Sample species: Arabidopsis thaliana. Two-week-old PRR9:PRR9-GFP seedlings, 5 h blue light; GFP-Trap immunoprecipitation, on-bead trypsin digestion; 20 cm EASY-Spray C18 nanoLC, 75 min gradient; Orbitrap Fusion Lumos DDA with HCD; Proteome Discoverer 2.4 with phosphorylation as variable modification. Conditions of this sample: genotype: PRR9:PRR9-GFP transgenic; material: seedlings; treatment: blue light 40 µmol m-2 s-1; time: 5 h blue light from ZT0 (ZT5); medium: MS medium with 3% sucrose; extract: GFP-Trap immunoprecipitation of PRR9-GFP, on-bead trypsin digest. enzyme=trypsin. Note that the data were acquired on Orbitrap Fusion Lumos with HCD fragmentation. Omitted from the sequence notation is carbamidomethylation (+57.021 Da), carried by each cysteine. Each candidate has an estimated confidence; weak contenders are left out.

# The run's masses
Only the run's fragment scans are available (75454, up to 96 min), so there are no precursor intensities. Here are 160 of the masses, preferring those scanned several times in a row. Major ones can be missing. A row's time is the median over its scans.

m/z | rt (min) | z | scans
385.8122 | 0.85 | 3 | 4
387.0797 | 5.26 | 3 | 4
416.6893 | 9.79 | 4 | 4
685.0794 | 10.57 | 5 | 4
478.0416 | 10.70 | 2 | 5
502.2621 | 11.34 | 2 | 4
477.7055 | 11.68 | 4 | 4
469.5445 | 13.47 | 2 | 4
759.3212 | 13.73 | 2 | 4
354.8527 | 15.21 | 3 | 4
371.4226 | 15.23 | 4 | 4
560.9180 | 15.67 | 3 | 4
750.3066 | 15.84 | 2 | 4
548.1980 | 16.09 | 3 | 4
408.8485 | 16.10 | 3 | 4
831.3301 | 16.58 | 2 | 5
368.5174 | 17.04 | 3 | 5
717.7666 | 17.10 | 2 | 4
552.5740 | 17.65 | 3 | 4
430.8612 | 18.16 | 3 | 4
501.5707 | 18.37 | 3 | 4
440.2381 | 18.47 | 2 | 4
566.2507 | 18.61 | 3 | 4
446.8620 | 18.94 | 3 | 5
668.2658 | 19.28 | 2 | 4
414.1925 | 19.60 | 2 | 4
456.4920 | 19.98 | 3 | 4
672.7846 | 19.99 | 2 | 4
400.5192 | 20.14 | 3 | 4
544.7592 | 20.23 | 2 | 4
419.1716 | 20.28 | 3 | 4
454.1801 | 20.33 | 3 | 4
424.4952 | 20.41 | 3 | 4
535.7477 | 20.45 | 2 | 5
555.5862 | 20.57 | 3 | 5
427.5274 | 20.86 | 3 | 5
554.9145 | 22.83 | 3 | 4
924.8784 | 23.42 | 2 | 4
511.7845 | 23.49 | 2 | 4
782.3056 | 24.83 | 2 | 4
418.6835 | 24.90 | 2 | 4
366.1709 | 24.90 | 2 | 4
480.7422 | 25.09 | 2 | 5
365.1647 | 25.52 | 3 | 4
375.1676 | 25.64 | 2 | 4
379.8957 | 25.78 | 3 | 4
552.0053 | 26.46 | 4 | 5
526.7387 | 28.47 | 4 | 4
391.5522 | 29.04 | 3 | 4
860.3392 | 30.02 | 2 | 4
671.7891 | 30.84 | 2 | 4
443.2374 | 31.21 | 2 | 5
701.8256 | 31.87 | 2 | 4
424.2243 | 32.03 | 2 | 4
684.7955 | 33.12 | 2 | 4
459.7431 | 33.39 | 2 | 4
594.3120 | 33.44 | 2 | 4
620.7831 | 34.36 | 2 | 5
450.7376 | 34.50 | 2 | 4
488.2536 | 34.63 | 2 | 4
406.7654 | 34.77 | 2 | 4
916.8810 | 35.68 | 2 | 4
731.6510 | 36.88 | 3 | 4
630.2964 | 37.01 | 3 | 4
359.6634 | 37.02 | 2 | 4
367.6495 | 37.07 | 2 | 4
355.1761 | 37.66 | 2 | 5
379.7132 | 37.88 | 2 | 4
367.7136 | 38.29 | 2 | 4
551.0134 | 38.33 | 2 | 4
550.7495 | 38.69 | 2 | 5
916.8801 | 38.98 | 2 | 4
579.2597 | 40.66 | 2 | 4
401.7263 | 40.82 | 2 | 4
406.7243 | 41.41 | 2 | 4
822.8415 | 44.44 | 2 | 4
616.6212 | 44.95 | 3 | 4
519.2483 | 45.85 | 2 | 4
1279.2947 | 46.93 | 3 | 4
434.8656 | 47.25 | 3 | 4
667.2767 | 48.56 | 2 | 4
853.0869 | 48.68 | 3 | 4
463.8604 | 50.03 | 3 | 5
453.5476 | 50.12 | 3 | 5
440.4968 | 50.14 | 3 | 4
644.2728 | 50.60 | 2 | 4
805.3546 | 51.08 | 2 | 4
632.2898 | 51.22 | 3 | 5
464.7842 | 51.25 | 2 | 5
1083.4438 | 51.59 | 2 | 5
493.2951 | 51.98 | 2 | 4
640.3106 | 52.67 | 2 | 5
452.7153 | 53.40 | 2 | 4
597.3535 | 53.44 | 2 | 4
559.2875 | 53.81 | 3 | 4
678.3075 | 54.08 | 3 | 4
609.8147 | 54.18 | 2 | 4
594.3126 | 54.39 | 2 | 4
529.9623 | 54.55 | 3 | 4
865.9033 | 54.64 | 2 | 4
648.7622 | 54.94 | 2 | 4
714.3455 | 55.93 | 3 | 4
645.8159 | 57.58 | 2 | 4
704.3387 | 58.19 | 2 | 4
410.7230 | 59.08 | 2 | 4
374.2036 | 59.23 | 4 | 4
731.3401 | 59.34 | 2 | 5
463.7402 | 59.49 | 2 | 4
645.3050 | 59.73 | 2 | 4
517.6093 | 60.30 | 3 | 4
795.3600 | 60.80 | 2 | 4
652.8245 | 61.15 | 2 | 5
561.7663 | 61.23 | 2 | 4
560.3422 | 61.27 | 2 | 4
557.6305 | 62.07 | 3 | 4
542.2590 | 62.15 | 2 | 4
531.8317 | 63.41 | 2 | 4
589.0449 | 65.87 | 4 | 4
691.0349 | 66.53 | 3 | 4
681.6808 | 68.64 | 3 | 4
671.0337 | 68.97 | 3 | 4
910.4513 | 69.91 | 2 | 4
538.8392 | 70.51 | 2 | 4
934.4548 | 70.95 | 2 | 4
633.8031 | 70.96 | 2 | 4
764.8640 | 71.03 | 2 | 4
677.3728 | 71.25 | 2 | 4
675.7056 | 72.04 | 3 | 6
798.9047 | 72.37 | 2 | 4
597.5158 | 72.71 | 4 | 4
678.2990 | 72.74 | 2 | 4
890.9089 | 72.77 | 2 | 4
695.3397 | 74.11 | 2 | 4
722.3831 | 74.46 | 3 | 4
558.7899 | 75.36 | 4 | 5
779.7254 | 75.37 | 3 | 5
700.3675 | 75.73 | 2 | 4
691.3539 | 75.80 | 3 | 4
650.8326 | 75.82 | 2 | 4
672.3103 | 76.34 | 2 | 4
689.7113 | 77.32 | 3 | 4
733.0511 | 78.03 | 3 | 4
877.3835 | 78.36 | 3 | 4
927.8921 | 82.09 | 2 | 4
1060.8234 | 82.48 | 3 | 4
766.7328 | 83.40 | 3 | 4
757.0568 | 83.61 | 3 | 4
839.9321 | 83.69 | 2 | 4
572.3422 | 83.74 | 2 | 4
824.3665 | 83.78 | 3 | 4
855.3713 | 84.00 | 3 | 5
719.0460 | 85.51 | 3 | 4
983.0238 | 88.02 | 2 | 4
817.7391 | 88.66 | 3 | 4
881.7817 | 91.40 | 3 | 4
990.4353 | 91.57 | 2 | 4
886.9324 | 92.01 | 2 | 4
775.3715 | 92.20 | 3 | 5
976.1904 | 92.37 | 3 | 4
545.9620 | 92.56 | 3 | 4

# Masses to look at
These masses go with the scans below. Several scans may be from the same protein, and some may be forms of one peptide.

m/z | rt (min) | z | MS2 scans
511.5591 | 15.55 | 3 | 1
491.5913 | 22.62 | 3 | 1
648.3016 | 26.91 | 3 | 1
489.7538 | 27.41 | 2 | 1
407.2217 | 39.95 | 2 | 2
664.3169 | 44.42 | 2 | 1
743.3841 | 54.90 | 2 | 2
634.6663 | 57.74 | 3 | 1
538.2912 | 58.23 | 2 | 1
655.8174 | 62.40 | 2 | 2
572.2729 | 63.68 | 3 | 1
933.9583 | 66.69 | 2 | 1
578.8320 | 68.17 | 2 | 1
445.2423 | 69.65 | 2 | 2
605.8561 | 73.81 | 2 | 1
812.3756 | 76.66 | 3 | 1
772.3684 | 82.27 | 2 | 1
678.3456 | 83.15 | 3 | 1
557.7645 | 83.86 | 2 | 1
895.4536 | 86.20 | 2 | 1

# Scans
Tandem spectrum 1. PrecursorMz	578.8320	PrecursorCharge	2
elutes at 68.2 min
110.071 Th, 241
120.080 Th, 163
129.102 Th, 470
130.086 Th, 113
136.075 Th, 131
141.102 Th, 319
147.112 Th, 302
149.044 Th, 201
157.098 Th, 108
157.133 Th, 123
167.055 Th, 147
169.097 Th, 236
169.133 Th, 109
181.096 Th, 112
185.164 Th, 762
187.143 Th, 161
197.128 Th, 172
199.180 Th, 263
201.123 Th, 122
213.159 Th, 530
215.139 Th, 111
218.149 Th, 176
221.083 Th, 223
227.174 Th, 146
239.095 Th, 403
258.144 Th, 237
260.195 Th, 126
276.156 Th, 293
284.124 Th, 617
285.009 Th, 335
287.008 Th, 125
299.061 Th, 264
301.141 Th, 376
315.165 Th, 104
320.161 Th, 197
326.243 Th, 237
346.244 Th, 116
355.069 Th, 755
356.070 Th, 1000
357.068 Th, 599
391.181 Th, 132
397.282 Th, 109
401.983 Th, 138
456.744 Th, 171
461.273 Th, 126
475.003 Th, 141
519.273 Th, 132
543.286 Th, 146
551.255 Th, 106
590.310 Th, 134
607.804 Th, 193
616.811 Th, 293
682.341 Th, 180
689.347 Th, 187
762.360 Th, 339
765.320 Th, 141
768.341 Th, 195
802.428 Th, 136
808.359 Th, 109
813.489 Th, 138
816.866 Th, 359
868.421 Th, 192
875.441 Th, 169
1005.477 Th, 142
Fragment annotation:
| m/z | ion |
|---|---|
| 147.11 | y1 +K |
| 218.15 | y2 +A |
| 689.35 | y6 |
| 802.43 | y7 +I |
| 227.17 | b2 +LL |
| 129.10 | y1-H2O |
| 130.09 | y1-NH3 |
| 201.12 | y2-NH3 |
| 315.17 | y3-H2O |
| 456.74 | y8-H2O++ |
| 199.18 | a2 |
Peptide call: LLQIEINDAK
Posterior probability: 0.90
Source protein: NO-associated protein 1, chloroplastic/mitochondrial (NOA1, Q66GP9)
Probably co-isolated: VILAPADPSDEAQHWYKDEK/4 at m/z 578.79, with b2 213.16, y2 276.16, b3 326.24, y3 391.18, b4 397.28, y4 519.27, y5 682.34, y6 868.42, y7 1005.48

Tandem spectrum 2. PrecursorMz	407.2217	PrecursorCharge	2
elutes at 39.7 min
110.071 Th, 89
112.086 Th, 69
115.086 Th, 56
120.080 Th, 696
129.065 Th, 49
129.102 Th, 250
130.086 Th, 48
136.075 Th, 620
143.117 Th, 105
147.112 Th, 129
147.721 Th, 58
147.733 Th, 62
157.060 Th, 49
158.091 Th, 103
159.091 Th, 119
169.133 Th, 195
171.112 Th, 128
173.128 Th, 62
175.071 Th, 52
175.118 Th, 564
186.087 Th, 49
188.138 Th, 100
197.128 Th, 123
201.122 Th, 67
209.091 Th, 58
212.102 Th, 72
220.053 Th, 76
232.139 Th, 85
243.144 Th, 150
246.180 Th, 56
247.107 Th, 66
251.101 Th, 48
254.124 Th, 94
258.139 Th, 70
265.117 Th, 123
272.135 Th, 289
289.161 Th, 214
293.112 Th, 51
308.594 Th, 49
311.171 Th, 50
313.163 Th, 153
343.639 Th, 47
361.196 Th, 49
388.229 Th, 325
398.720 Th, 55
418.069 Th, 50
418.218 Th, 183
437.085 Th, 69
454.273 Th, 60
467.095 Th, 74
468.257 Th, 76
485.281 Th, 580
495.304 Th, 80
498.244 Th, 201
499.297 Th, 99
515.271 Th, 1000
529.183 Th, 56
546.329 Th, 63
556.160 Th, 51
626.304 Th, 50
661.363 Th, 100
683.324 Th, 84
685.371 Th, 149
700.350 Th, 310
Fragment annotation:
| m/z | ion |
|---|---|
| 175.12 | y1 +R |
| 361.20 | y2 +W |
| 418.22 | y3 +G |
| 515.27 | y4 +P |
| 258.14 | y4++ |
| 700.35 | y6 +GQ |
| 171.11 | b2 +LG |
| 158.09 | y1-NH3 |
| 498.24 | y4-NH3 |
| 626.30 | y5-NH3 |
| 683.32 | y6-NH3 |
| 143.12 | a2 |
| 112.09 | immonium R-NH3 |
| 159.09 | immonium W |
Peptide call: LGQPGWR
Posterior probability: 0.99
Source protein: 5'-3' exoribonuclease 3 (XRN3, Q9FQ03)

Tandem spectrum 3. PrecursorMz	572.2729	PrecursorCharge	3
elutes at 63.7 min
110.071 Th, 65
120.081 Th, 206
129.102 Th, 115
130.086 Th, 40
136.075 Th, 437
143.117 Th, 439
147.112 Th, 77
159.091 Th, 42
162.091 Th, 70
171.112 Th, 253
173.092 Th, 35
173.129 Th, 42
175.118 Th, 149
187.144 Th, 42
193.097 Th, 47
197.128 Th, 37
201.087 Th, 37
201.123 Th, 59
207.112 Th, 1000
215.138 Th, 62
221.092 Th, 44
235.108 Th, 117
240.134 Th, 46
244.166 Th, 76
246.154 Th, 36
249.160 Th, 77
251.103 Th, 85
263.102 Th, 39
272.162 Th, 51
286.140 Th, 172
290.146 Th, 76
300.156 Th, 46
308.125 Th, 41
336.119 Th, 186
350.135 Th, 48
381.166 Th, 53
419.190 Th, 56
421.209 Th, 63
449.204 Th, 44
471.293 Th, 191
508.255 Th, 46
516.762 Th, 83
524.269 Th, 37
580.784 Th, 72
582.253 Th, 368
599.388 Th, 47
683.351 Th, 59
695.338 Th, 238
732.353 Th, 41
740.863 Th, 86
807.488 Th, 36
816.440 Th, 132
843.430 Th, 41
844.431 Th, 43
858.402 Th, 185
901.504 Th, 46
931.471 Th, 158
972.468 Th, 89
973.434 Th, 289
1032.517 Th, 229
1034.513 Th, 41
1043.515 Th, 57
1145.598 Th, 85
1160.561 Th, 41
Fragment annotation:
| m/z | ion |
|---|---|
| 147.11 | y1 +K |
| 471.29 | y4 +PNL |
| 599.39 | y5 +K |
| 816.44 | y7 +GC |
| 931.47 | y8 +D |
| 1032.52 | y9 +T |
| 516.76 | y9++ |
| 1145.60 | y10 +L |
| 683.35 | y12++ +GY |
| 740.86 | y13++ +D |
| 235.11 | b2 +SF |
| 350.14 | b3 +D |
| 129.10 | y1-H2O |
| 130.09 | y1-NH3 |
| 732.35 | y13-NH3++ |
| 207.11 | a2 |
| 187.14 | int. LT-CO |
| 193.10 | int. GY-CO |
| 197.13 | int. LT-H2O |
| 215.14 | int. LT |
| 221.09 | int. GY |
| 263.10 | int. FD |
| 336.12 | int. DGY |
| 120.08 | immonium F |
| 136.08 | immonium Y |
Peptide call: SFDGYLTDGCKPNLK
Posterior probability: 0.99
Source protein: 5'-3' exoribonuclease 3 (XRN3, Q9FQ03)
Probably co-isolated: GLDYIYEDR/2 at m/z 572.27, with b2 171.11, y1 175.12, b3 286.14, y2 290.15, y3 419.19, b4 449.20, y4 582.25, y5 695.34, y6 858.40, y7 973.43

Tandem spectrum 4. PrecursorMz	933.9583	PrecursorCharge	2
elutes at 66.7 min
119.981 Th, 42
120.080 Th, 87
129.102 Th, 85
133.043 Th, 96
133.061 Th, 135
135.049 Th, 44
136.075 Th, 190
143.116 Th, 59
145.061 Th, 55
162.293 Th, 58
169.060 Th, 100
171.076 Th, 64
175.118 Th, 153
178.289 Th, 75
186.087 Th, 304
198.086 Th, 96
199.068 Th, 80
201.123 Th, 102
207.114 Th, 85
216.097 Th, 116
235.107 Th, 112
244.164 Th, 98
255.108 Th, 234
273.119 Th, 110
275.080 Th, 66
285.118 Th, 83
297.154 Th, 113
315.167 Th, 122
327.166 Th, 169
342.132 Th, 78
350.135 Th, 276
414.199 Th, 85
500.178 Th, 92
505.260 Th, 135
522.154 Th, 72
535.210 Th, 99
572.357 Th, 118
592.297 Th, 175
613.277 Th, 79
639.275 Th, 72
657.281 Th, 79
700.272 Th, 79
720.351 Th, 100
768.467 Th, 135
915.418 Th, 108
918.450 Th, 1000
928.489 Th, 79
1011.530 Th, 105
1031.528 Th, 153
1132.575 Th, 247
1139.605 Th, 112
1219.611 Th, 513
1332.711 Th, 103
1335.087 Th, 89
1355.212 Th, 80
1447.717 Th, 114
Fragment annotation:
| m/z | ion |
|---|---|
| 244.16 | y2 +PK |
| 505.26 | y5 +SSS |
| 592.30 | y6 +S |
| 720.35 | y7 +Q |
| 918.45 | y9 +PT |
| 1031.53 | y10 +L |
| 1132.58 | y11 +T |
| 1219.61 | y12 +S |
| 1332.71 | y13 +I |
| 1447.72 | y14 +D |
| 186.09 | b2 +GQ |
| 273.12 | b3 +S |
| 535.21 | b5 +FD |
| 129.10 | y1-H2O |
| 169.06 | b2-NH3 |
| 255.11 | b3-H2O |
| 198.09 | int. QS-H2O |
| 201.12 | int. IS |
| 207.11 | int. SF-CO |
| 216.10 | int. QS |
| 235.11 | int. SF |
| 327.17 | int. PTQ |
| 350.14 | int. SFD |
| 414.20 | int. PTQS |
| 120.08 | immonium F |
Peptide call: GQSFDISTLPTQSSSSPK
Posterior probability: 0.99
Source protein: NO-associated protein 1, chloroplastic/mitochondrial (NOA1, Q66GP9)

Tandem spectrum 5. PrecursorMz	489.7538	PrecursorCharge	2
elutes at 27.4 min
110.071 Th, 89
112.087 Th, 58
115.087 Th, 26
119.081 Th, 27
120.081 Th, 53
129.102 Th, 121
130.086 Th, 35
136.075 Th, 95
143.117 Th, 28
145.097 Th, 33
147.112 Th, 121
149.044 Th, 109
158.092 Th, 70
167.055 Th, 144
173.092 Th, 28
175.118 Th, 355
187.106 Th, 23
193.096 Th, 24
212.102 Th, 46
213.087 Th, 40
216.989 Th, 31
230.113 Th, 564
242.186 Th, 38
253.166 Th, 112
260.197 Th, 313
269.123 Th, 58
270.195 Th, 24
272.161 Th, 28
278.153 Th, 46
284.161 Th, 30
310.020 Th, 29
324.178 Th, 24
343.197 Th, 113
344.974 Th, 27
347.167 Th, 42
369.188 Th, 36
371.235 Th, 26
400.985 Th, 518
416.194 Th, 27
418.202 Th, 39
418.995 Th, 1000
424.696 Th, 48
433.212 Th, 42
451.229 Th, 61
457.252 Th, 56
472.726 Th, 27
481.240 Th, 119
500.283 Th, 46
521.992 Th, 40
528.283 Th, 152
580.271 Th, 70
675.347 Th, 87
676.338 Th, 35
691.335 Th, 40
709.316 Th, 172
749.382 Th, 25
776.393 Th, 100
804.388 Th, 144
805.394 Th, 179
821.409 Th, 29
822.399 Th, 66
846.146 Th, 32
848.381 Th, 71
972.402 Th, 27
Fragment annotation:
| m/z | ion |
|---|---|
| 175.12 | y1 +R |
| 451.23 | y3 +FE |
| 580.27 | y4 +E |
| 709.32 | y5 +E |
| 433.21 | y6++ +R |
| 270.20 | b2 +LR |
| 528.28 | b4 +EE |
| 675.35 | b5 +F |
| 804.39 | b6 +E |
| 158.09 | y1-NH3 |
| 848.38 | y6-NH3 |
| 424.70 | y6-NH3++ |
| 253.17 | b2-NH3 |
| 371.24 | a3 |
| 500.28 | a4 |
| 776.39 | a6 |
| 481.24 | parent-NH3++ |
| 112.09 | immonium R-NH3 |
| 120.08 | immonium F |
Peptide call: LREEFER
Posterior probability: 0.99
Source protein: 5'-3' exoribonuclease 3 (XRN3, Q9FQ03) (or a close relative)

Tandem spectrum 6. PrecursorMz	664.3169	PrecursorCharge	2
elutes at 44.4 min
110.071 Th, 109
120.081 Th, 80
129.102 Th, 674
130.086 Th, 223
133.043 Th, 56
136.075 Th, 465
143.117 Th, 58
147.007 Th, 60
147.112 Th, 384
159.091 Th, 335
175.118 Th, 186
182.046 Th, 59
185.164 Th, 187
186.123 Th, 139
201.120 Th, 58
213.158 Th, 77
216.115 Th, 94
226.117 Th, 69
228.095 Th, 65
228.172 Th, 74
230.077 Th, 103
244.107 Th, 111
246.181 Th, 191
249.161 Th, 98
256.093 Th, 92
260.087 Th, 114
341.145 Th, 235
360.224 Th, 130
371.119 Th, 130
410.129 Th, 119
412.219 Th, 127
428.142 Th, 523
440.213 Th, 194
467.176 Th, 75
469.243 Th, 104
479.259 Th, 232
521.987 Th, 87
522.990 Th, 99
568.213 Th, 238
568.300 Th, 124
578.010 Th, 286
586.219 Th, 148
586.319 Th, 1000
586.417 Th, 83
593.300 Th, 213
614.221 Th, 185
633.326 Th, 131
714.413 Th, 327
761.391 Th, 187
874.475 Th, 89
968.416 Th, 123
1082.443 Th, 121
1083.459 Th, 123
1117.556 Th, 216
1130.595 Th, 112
Fragment annotation:
| m/z | ion |
|---|---|
| 147.11 | y1 +K |
| 246.18 | y2 +V |
| 360.22 | y3 +N |
| 586.32 | y5 +PE |
| 714.41 | y6 +K |
| 479.26 | y8++ +GW |
| 256.09 | b3 +[Gln->pyro-Glu]-QGS |
| 371.12 | b4 +D |
| 428.14 | b5 +G |
| 614.22 | b6 +W |
| 968.42 | b9 +KPE |
| 1082.44 | b10 +N |
| 129.10 | y1-H2O |
| 130.09 | y1-NH3 |
| 228.17 | y2-H2O |
| 410.13 | b5-H2O |
| 228.10 | a3 |
| 216.12 | int. GW-CO |
| 244.11 | int. GW |
| 260.09 | int. GSD |
| 341.15 | int. PEN |
| 440.21 | int. PENV |
| 469.24 | int. KPEN |
| 159.09 | immonium W |
Peptide call: [Gln->pyro-Glu]-QGSDGWKPENVK
Posterior probability: 0.99
Source protein: Embryo-specific protein ATS3A (ATS3A, Q681K2)

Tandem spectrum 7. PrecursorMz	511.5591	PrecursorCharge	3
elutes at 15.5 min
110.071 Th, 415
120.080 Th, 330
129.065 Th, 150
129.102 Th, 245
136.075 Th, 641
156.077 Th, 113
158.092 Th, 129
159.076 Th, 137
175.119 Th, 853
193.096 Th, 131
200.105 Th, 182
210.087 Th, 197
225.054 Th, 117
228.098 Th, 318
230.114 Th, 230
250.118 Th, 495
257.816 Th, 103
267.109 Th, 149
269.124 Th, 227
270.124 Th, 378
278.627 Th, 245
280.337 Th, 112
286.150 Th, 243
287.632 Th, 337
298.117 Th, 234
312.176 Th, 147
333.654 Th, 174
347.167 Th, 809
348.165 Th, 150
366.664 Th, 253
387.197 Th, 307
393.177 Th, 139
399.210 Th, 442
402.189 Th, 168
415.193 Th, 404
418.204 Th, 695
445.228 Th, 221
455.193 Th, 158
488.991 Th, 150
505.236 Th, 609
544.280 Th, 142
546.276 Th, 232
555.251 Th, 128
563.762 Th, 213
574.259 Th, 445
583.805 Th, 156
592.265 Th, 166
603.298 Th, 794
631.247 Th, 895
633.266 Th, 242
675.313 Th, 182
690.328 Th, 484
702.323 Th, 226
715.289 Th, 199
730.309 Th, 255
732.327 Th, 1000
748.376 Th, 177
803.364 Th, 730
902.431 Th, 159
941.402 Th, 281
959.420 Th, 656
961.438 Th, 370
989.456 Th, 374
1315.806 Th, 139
Fragment annotation:
| m/z | ion |
|---|---|
| 175.12 | y1 +R |
| 312.18 | y2 +H |
| 399.21 | y3 +S |
| 200.11 | y3++ |
| 546.28 | y4 +F |
| 603.30 | y5 +G |
| 690.33 | y6 +S |
| 989.46 | y9 +GNQ |
| 563.76 | y10++ +H |
| 715.29 | b6 |
| 158.09 | y1-NH3 |
| 555.25 | y10-NH3++ |
| 250.12 | a2 |
| 110.07 | immonium H |
| 120.08 | immonium F |
| 136.08 | immonium Y |
Peptide call: NYEHGNQSGFSHR
Posterior probability: 0.99
Source protein: La-related protein 1B (LARP1B, Q8RWR2)

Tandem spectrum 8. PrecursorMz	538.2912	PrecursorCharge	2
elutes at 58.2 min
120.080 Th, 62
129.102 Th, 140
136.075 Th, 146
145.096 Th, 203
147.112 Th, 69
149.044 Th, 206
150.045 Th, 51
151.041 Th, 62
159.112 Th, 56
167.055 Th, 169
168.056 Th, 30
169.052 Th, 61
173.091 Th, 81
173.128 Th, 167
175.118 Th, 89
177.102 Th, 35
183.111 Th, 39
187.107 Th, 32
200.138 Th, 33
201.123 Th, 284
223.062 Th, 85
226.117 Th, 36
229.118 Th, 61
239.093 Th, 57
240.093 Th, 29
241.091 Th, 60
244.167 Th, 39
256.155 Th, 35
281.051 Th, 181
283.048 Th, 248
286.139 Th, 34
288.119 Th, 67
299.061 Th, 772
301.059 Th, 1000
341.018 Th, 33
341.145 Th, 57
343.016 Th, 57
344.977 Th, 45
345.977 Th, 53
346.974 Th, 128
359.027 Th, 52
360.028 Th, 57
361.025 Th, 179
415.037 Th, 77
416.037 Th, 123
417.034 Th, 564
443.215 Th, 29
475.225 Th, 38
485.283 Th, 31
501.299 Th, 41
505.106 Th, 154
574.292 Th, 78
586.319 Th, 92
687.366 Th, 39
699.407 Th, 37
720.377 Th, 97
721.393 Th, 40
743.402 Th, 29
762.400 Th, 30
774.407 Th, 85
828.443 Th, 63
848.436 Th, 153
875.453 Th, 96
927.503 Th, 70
Fragment annotation:
| m/z | ion |
|---|---|
| 175.12 | y1 +R |
| 475.23 | y4 +NGE |
| 574.29 | y5 +V |
| 774.41 | y7 +SL |
| 875.45 | y8 +T |
| 201.12 | b2 +SL |
| 183.11 | b2-H2O |
| 173.13 | a2 |
Peptide call: SLTSLVNGER
Posterior probability: 0.90
Source protein: Small ribosomal subunit protein mS78 (rPPR3a) (At1g55890, Q9LG23)

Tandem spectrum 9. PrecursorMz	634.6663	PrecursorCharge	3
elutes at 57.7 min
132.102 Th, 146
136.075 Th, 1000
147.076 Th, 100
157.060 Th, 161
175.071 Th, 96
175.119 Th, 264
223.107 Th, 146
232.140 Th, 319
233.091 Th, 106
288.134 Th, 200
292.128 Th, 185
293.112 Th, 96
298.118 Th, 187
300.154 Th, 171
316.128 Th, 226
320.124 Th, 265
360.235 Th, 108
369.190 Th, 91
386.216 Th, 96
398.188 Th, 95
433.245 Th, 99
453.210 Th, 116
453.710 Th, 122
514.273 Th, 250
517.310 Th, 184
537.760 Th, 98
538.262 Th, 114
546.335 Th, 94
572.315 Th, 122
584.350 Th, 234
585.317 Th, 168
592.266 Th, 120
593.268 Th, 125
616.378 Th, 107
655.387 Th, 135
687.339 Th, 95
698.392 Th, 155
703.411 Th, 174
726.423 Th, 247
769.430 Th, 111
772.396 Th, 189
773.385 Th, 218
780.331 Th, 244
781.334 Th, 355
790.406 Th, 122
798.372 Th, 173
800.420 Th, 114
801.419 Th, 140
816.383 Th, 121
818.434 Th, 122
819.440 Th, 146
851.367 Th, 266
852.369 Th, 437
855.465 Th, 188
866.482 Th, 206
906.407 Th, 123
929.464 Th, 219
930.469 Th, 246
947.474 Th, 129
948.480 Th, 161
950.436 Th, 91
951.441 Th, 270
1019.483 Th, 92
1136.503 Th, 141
Fragment annotation:
| m/z | ion |
|---|---|
| 175.12 | y1 +R |
| 514.27 | y4 +PQN |
| 698.39 | y6 +LA |
| 769.43 | y7 +A |
| 866.48 | y8 +P |
| 453.21 | b9-H2O++ |
| 1019.48 | b10-NH3 |
| 453.71 | b9-H2O++ 13C |
Peptide call: QAAVVHSDDLPALAPQNR
Posterior probability: 0.90
Source protein: NO-associated protein 1, chloroplastic/mitochondrial (NOA1, Q66GP9)

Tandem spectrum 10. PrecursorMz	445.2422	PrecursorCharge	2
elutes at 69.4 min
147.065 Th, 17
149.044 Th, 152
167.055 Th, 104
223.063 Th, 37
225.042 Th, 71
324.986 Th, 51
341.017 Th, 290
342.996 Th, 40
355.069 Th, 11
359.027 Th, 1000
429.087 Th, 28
Fragment annotation: none made
Peptide call: LPFIDER
Posterior probability: 0.60
Source protein: 5'-3' exoribonuclease 3 (XRN3, Q9FQ03), if the peptide is right

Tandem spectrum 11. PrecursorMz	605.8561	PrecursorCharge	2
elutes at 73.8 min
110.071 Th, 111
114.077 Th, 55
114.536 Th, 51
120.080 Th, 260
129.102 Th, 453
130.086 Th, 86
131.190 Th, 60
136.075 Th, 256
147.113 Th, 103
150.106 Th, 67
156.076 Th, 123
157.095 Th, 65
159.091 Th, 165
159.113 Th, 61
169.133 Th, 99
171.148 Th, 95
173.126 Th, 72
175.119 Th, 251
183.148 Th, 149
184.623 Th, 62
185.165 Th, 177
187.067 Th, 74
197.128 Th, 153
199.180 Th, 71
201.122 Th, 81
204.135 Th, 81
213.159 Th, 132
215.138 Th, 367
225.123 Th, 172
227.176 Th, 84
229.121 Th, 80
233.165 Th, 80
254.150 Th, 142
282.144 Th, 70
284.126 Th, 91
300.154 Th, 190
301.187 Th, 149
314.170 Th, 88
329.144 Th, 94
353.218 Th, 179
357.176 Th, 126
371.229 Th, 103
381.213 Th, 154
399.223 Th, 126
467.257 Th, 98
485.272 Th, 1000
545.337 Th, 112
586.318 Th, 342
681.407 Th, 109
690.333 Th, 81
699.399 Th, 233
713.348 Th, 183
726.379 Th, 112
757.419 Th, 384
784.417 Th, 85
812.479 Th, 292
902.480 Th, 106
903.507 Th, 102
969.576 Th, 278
Fragment annotation:
| m/z | ion |
|---|---|
| 147.11 | y1 +K |
| 204.14 | y2 +G |
| 485.27 | y5 +PPS |
| 586.32 | y6 +T |
| 699.40 | y7 +L |
| 812.48 | y8 +L |
| 300.15 | b3 +ELG |
| 399.22 | b4 +V |
| 129.10 | y1-H2O |
| 130.09 | y1-NH3 |
| 467.26 | y5-H2O |
| 225.12 | b2-H2O |
| 282.14 | b3-H2O |
| 381.21 | b4-H2O |
| 215.14 | a2 |
| 371.23 | a4 |
Peptide call: ELGVLLTPPSGK
Posterior probability: 0.99
Source protein: NO-associated protein 1, chloroplastic/mitochondrial (NOA1, Q66GP9)

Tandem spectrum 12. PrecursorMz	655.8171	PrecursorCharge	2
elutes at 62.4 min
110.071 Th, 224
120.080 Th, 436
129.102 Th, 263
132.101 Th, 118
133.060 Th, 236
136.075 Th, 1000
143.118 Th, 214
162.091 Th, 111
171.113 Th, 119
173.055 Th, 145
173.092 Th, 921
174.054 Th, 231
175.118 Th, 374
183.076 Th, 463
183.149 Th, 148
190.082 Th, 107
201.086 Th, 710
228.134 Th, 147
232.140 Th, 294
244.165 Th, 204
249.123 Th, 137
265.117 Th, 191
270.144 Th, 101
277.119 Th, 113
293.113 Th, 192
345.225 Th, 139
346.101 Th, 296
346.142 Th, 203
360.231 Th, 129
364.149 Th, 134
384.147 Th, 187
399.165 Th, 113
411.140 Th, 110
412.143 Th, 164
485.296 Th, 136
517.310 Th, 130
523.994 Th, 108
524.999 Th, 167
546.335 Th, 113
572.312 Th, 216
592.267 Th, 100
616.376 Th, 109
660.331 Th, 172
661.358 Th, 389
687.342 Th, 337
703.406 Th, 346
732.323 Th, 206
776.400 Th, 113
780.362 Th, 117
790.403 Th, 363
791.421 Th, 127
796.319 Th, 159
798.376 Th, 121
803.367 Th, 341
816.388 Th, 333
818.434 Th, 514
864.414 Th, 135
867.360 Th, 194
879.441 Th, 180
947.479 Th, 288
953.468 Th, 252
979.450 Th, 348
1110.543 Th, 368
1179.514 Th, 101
Fragment annotation: none made
Peptide call: none found

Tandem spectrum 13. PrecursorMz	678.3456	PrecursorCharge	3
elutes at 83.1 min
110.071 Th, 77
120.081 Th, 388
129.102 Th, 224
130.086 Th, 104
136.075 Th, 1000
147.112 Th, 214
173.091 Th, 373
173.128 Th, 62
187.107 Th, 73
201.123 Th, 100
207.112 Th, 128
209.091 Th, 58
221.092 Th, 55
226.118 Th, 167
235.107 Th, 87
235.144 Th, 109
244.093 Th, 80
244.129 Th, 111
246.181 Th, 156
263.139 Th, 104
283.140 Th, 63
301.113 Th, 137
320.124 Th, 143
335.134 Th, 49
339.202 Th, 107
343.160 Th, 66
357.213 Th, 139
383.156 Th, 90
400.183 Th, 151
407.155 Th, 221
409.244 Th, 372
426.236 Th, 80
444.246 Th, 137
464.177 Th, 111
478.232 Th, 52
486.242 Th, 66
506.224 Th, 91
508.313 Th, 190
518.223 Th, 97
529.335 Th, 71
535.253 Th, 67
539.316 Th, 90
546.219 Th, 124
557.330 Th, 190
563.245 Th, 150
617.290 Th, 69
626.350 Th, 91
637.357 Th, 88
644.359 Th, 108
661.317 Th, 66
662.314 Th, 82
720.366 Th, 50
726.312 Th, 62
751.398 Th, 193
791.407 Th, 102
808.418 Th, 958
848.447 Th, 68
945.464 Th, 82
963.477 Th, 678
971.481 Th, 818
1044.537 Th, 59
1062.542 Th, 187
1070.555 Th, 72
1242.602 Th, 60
Fragment annotation:
| m/z | ion |
|---|---|
| 147.11 | y1 +K |
| 246.18 | y2 +V |
| 409.24 | y3 +Y |
| 508.31 | y4 +V |
| 637.36 | y5 +E |
| 751.40 | y6 +N |
| 808.42 | y7 +G |
| 971.48 | y8 +Y |
| 486.24 | y8++ |
| 1070.56 | y9 +V |
| 1242.60 | y11 +GD |
| 244.13 | b2 +DK |
| 357.21 | b3 +I |
| 444.25 | b4 +S |
| 557.33 | b5 +I |
| 644.36 | b6 +S |
| 848.45 | b8 +FG |
| 963.48 | b9 +D |
| 1062.54 | b10 +V |
| 129.10 | y1-H2O |
| 130.09 | y1-NH3 |
| 226.12 | b2-H2O |
| 339.20 | b3-H2O |
| 426.24 | b4-H2O |
| 539.32 | b5-H2O |
| 626.35 | b6-H2O |
| 945.46 | b9-H2O |
| 1044.54 | b10-H2O |
| 529.34 | a5 |
| 173.13 | int. IS-CO |
| 201.12 | int. IS |
| 207.11 | int. SF-CO |
| 221.09 | int. YG |
| 235.11 | int. SF |
| 235.14 | int. VY-CO |
| 244.09 | int. NE |
| 263.14 | int. VY |
| 301.11 | int. GNE |
| 320.12 | int. FGD |
| 335.13 | int. YGN |
| 343.16 | int. NEV |
| 400.18 | int. GNEV |
| 407.16 | int. SFGD |
| 464.18 | int. YGNE |
| 506.22 | int. NEVY |
| 120.08 | immonium F |
| 136.08 | immonium Y |
Peptide call: DKISISFGDVYGNEVYVK
Posterior probability: 0.99
Source protein: Embryo-specific protein ATS3A (ATS3A, Q681K2)

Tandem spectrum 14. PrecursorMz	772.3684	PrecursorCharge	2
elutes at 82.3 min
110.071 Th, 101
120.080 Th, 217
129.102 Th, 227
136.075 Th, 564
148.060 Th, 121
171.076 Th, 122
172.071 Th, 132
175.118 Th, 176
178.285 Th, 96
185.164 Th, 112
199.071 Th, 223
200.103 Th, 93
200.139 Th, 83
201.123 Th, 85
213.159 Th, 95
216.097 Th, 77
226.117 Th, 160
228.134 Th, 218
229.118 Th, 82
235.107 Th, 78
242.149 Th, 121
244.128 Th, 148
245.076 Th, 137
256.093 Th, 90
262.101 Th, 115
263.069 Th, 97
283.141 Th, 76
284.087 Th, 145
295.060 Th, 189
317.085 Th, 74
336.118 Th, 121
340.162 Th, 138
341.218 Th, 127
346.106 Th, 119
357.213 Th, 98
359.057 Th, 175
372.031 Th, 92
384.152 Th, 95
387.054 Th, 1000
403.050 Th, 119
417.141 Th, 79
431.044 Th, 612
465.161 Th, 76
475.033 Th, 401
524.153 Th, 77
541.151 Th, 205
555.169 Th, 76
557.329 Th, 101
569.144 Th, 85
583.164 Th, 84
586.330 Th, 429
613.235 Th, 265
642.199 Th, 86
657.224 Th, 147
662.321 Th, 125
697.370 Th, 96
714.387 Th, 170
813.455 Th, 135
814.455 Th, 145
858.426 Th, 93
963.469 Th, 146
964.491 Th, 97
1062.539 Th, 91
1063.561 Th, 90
Against scan 13, the neutral mass is about 489.29 Da lighter. The peaks in common include scan 13's b2, b3, b5, b9 and b10. Moved by the same mass: that scan's y5 to 148.06 (y1 here), y6 to 262.10 (y2 here).
Fragment annotation:
| m/z | ion |
|---|---|
| 148.06 | y1 +E |
| 262.10 | y2 +N |
| 244.13 | b2 +DK |
| 357.21 | b3 +I |
| 557.33 | b5 +SI |
| 963.47 | b9 |
| 1062.54 | b10 +V |
| 245.08 | y2-NH3 |
| 465.16 | y4-NH3 |
| 226.12 | b2-H2O |
| 120.08 | immonium F |
| 136.08 | immonium Y |
Peptide call: DKISISFGDVYGNE
Posterior probability: 0.90
Source protein: Embryo-specific protein ATS3A (ATS3A, Q681K2)

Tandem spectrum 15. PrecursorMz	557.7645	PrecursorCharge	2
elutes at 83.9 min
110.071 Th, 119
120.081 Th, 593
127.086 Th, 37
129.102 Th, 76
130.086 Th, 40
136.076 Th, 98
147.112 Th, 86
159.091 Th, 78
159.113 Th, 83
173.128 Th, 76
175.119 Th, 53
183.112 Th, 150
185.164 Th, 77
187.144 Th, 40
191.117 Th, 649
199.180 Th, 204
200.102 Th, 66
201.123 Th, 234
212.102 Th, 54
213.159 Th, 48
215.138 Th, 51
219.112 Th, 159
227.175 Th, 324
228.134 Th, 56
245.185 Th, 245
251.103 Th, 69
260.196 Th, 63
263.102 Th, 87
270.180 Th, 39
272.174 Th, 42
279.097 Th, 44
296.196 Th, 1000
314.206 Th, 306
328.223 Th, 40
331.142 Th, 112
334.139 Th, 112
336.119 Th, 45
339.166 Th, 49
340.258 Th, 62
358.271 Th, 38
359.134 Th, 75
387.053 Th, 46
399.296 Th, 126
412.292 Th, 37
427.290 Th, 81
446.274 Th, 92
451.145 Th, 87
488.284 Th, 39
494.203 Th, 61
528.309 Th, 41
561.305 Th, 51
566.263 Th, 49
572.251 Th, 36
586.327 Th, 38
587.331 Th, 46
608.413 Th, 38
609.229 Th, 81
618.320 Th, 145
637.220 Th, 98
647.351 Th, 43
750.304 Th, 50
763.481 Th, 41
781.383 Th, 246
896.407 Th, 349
Fragment annotation:
| m/z | ion |
|---|---|
| 147.11 | y1 +K |
| 260.20 | y2 +I |
| 446.27 | y3 +W |
| 561.31 | y4 +D |
| 618.32 | y5 +G |
| 781.38 | y6 +Y |
| 896.41 | y7 +D |
| 219.11 | b2 +AF |
| 334.14 | b3 +D |
| 129.10 | y1-H2O |
| 130.09 | y1-NH3 |
| 191.12 | a2 |
| 336.12 | int. DYG |
| 359.13 | int. GDW |
| 451.15 | int. DYGD |
| 120.08 | immonium F |
| 136.08 | immonium Y |
| 159.09 | immonium W |
Peptide call: AFDYGDWIK
Posterior probability: 0.99
Source protein: Phytyl ester synthase 1, chloroplastic (PES1, Q9ZVN2)

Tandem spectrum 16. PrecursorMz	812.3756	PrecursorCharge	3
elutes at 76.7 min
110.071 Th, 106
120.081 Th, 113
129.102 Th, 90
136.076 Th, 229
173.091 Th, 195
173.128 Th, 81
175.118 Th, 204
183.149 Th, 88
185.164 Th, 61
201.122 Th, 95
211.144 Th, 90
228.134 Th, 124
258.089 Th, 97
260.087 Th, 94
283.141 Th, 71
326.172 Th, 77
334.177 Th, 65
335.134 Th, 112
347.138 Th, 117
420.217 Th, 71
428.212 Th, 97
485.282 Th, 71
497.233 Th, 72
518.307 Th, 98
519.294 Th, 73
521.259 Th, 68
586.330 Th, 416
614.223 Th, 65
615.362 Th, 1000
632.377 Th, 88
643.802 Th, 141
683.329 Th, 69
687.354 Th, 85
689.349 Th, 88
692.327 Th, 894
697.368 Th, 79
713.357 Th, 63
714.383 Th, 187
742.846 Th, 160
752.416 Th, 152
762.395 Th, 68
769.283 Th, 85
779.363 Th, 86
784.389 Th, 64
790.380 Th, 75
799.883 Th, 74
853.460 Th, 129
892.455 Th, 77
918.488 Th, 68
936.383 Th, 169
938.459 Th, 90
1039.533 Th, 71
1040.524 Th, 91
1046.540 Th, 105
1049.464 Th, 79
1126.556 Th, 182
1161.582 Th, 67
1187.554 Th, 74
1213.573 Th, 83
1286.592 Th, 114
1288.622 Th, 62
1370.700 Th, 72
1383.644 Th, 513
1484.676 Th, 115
Fragment annotation:
| m/z | ion |
|---|---|
| 175.12 | y1 +R |
| 518.31 | y4 +PVF |
| 615.36 | y5 +P |
| 752.42 | y6 +H |
| 853.46 | y7 +T |
| 1039.53 | y9 +GE |
| 1126.56 | y10 +S |
| 1286.59 | y11 +C |
| 643.80 | y11++ |
| 1383.64 | y12 +P |
| 692.33 | y12++ |
| 1484.68 | y13 +T |
| 742.85 | y13++ |
| 201.12 | b2 +LS |
| 683.33 | y12-H2O++ |
| 790.38 | y14-H2O++ |
| 173.13 | a2 |
| 258.09 | int. PC |
| 260.09 | int. SDG |
| 334.18 | int. GYL |
| 335.13 | int. NGY |
| 110.07 | immonium H |
| 120.08 | immonium F |
| 136.08 | immonium Y |
Peptide call: LSDGMNGYLTPCSGETHPPVFR
Posterior probability: 0.99
Source protein: 5'-3' exoribonuclease 3 (XRN3, Q9FQ03)

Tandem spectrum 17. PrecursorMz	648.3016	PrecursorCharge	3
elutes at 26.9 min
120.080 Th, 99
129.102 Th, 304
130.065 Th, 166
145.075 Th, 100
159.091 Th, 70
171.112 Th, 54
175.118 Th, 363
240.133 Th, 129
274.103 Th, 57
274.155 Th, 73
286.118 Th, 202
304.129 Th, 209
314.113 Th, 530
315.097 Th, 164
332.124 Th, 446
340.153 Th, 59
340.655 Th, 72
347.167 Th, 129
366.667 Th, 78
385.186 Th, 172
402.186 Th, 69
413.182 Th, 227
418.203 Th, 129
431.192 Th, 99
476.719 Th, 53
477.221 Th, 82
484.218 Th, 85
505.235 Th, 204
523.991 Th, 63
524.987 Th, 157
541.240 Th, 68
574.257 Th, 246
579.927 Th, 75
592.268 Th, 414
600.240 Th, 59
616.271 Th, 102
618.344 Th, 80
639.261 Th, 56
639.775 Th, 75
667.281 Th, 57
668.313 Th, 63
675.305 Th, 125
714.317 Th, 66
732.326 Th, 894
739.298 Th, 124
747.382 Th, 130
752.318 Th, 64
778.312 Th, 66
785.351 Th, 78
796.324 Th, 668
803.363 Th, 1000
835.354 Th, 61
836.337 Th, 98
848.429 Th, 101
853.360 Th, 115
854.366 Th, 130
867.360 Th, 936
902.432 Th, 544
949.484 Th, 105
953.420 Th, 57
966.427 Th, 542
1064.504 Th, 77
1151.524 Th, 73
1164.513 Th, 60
Fragment annotation:
| m/z | ion |
|---|---|
| 618.34 | y5 |
| 747.38 | y6 +E |
| 848.43 | y7 +T |
| 949.48 | y8 +T |
| 1064.50 | y9 +D |
| 1151.52 | y10 +S |
| 129.10 | y1-H2O |
| 240.13 | b2-H2O |
| 431.19 | b8-H2O++ |
| 120.08 | immonium F |
Peptide call: EKSDAFNSDTTEEDKVK
Posterior probability: 0.90
Source protein: 5'-3' exoribonuclease 3 (XRN3, Q9FQ03)

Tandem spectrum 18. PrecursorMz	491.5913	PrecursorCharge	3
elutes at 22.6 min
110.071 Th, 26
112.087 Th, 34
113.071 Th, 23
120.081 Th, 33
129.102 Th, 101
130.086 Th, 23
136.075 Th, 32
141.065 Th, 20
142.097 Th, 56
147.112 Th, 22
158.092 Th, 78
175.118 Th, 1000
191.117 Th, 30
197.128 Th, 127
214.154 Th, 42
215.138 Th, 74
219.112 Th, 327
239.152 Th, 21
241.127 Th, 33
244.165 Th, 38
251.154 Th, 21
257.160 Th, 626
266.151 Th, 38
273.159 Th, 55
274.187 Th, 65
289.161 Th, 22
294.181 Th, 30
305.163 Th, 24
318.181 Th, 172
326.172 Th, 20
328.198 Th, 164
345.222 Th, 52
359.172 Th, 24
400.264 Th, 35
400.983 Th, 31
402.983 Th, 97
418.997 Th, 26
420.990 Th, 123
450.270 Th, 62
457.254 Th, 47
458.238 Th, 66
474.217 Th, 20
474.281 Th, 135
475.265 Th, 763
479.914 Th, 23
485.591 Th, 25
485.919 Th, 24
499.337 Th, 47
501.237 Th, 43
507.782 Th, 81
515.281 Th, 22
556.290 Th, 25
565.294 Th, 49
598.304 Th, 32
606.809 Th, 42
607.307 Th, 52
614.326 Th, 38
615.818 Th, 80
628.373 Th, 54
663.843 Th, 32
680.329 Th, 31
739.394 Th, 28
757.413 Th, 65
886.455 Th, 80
Fragment annotation:
| m/z | ion |
|---|---|
| 147.11 | y1 +K |
| 244.17 | y2 +P |
| 400.26 | y3 +R |
| 499.34 | y4 +V |
| 628.37 | y5 +E |
| 757.41 | y6 +E |
| 886.46 | y7 +E |
| 507.78 | y8++ +K |
| 565.29 | y9++ +D |
| 615.82 | y10++ +T |
| 129.10 | y1-H2O |
| 130.09 | y1-NH3 |
| 556.29 | y9-H2O++ |
| 606.81 | y10-H2O++ |
| 607.31 | y10-NH3++ |
| 326.17 | b3-H2O |
| 215.14 | a2 |
| 485.59 | parent-H2O+++ |
| 485.92 | parent-NH3+++ |
| 112.09 | immonium R-NH3 |
Peptide call: ELTDKEEEVRPK
Posterior probability: 0.99
Source protein: NO-associated protein 1, chloroplastic/mitochondrial (NOA1, Q66GP9)

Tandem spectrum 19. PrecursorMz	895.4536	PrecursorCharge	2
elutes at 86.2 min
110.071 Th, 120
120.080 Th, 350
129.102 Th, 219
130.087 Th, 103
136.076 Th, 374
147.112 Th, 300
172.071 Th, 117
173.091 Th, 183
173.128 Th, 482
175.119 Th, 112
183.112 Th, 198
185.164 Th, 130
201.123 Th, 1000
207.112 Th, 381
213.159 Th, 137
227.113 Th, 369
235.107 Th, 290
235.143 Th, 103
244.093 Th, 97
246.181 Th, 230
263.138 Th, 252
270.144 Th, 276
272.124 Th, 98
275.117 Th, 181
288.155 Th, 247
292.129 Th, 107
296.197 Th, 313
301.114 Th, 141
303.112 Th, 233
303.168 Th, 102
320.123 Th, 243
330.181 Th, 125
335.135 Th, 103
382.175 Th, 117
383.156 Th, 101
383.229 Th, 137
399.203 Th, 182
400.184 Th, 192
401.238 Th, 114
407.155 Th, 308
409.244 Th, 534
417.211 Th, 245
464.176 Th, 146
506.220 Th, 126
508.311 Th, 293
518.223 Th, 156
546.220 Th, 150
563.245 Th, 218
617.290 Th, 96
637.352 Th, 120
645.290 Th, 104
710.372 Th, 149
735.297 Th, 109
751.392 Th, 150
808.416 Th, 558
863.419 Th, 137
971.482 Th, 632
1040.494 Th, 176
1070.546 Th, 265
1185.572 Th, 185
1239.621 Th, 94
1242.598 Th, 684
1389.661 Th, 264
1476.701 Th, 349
Against scan 13, this peptide measures about 243.12 Da lighter. Shared peaks include scan 13's y3, y4, y5, y6, y7, y8, y9 and y11. Moved by the same mass: that scan's b4 to 201.12 (b2 here), b6 to 401.24 (b4 here).
Fragment annotation:
| m/z | ion |
|---|---|
| 147.11 | y1 +K |
| 246.18 | y2 +V |
| 409.24 | y3 +Y |
| 508.31 | y4 +V |
| 637.35 | y5 +E |
| 751.39 | y6 +N |
| 808.42 | y7 +G |
| 971.48 | y8 +Y |
| 1070.55 | y9 +V |
| 1185.57 | y10 +D |
| 1242.60 | y11 +G |
| 1389.66 | y12 +F |
| 1476.70 | y13 +S |
| 201.12 | b2 +IS |
| 401.24 | b4 +IS |
| 129.10 | y1-H2O |
| 130.09 | y1-NH3 |
| 183.11 | b2-H2O |
| 296.20 | b3-H2O |
| 383.23 | b4-H2O |
| 173.13 | a2 |
| 172.07 | int. GN |
| 207.11 | int. SF-CO |
| 235.11 | int. SF |
| 235.14 | int. VY-CO |
| 244.09 | int. NE |
| 263.14 | int. VY |
| 270.14 | int. SIS-H2O |
| 272.12 | int. GDV |
| 288.16 | int. SIS |
| 292.13 | int. SFG |
| 301.11 | int. GNE |
| 320.12 | int. FGD |
| 335.14 | int. YGN |
| 400.18 | int. GNEV |
| 407.16 | int. SFGD |
| 464.18 | int. YGNE |
| 506.22 | int. NEVY |
| 120.08 | immonium F |
| 136.08 | immonium Y |
Peptide call: ISISFGDVYGNEVYVK
Posterior probability: 0.99
Source protein: Embryo-specific protein ATS3A (ATS3A, Q681K2)

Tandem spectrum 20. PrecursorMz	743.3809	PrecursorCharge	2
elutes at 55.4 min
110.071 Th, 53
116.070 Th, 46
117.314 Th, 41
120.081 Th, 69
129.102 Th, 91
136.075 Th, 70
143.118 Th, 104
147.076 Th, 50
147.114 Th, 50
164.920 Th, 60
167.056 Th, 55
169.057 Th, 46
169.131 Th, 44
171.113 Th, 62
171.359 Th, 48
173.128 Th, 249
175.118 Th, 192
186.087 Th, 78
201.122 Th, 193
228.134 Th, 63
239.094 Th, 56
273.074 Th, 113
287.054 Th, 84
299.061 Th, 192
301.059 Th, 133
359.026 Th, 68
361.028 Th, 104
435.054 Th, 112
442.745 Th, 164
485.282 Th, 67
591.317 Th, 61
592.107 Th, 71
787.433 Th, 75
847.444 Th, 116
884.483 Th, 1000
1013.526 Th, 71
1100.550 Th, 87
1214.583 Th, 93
Fragment annotation:
| m/z | ion |
|---|---|
| 175.12 | y1 +R |
| 591.32 | y5 |
| 787.43 | y7 +PV |
| 884.48 | y8 +P |
| 442.75 | y8++ |
| 1013.53 | y9 +E |
| 1100.55 | y10 +S |
| 1214.58 | y11 +N |
| 201.12 | b2 +SI |
| 173.13 | a2 |
| 186.09 | int. AN |
Peptide call: SIANSEPPVSLSER
Posterior probability: 0.99
Source protein: NO-associated protein 1, chloroplastic/mitochondrial (NOA1, Q66GP9)

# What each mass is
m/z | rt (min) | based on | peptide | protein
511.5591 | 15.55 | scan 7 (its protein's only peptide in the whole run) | NYEHGNQSGFSHR | LARP1B (rests on one peptide)
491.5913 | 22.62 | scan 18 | ELTDKEEEVRPK | NOA1
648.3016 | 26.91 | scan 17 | EKSDAFNSDTTEEDKVK | XRN3
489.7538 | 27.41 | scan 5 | LREEFER | XRN3 (or a close relative)
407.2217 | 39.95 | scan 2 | LGQPGWR | XRN3
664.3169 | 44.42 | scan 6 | [Gln->pyro-Glu]-QGSDGWKPENVK | ATS3A
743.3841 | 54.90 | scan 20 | SIANSEPPVSLSER | NOA1
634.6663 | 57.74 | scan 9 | QAAVVHSDDLPALAPQNR | NOA1
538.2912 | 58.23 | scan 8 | SLTSLVNGER | At1g55890
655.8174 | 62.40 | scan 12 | unassigned | -
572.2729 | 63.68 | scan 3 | SFDGYLTDGCKPNLK | XRN3
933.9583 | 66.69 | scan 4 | GQSFDISTLPTQSSSSPK | NOA1
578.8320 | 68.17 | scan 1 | LLQIEINDAK | NOA1
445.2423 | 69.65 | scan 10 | LPFIDER (uncertain) | XRN3, if the peptide is right
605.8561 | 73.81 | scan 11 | ELGVLLTPPSGK | NOA1
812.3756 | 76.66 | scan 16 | LSDGMNGYLTPCSGETHPPVFR | XRN3
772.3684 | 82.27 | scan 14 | DKISISFGDVYGNE | ATS3A
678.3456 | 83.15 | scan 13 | DKISISFGDVYGNEVYVK | ATS3A
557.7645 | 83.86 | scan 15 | AFDYGDWIK | PES1
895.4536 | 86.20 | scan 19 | ISISFGDVYGNEVYVK | ATS3A

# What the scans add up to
- Scans 1, 4, 9, 11, 18 and 20: 6 peptides of NO-associated protein 1, chloroplastic/mitochondrial (NOA1, Q66GP9). These scans cover residues 40-53, 354-371, 374-391, 444-455, 469-478 and 547-558 of its 561 residues.
- Scans 2, 3, 5, 16 and 17: 5 peptides of 5'-3' exoribonuclease 3 (XRN3, Q9FQ03). These scans cover residues 135-141, 374-388, 516-539 and 745-766 of its 1020 residues. 1 of the peptides could also come from a close relative. Scan 10 may belong here too.
- Scans 6, 13, 14 and 19: 4 peptides of Embryo-specific protein ATS3A (ATS3A, Q681K2). These scans cover residues 66-83 and 119-130 of its 179 residues.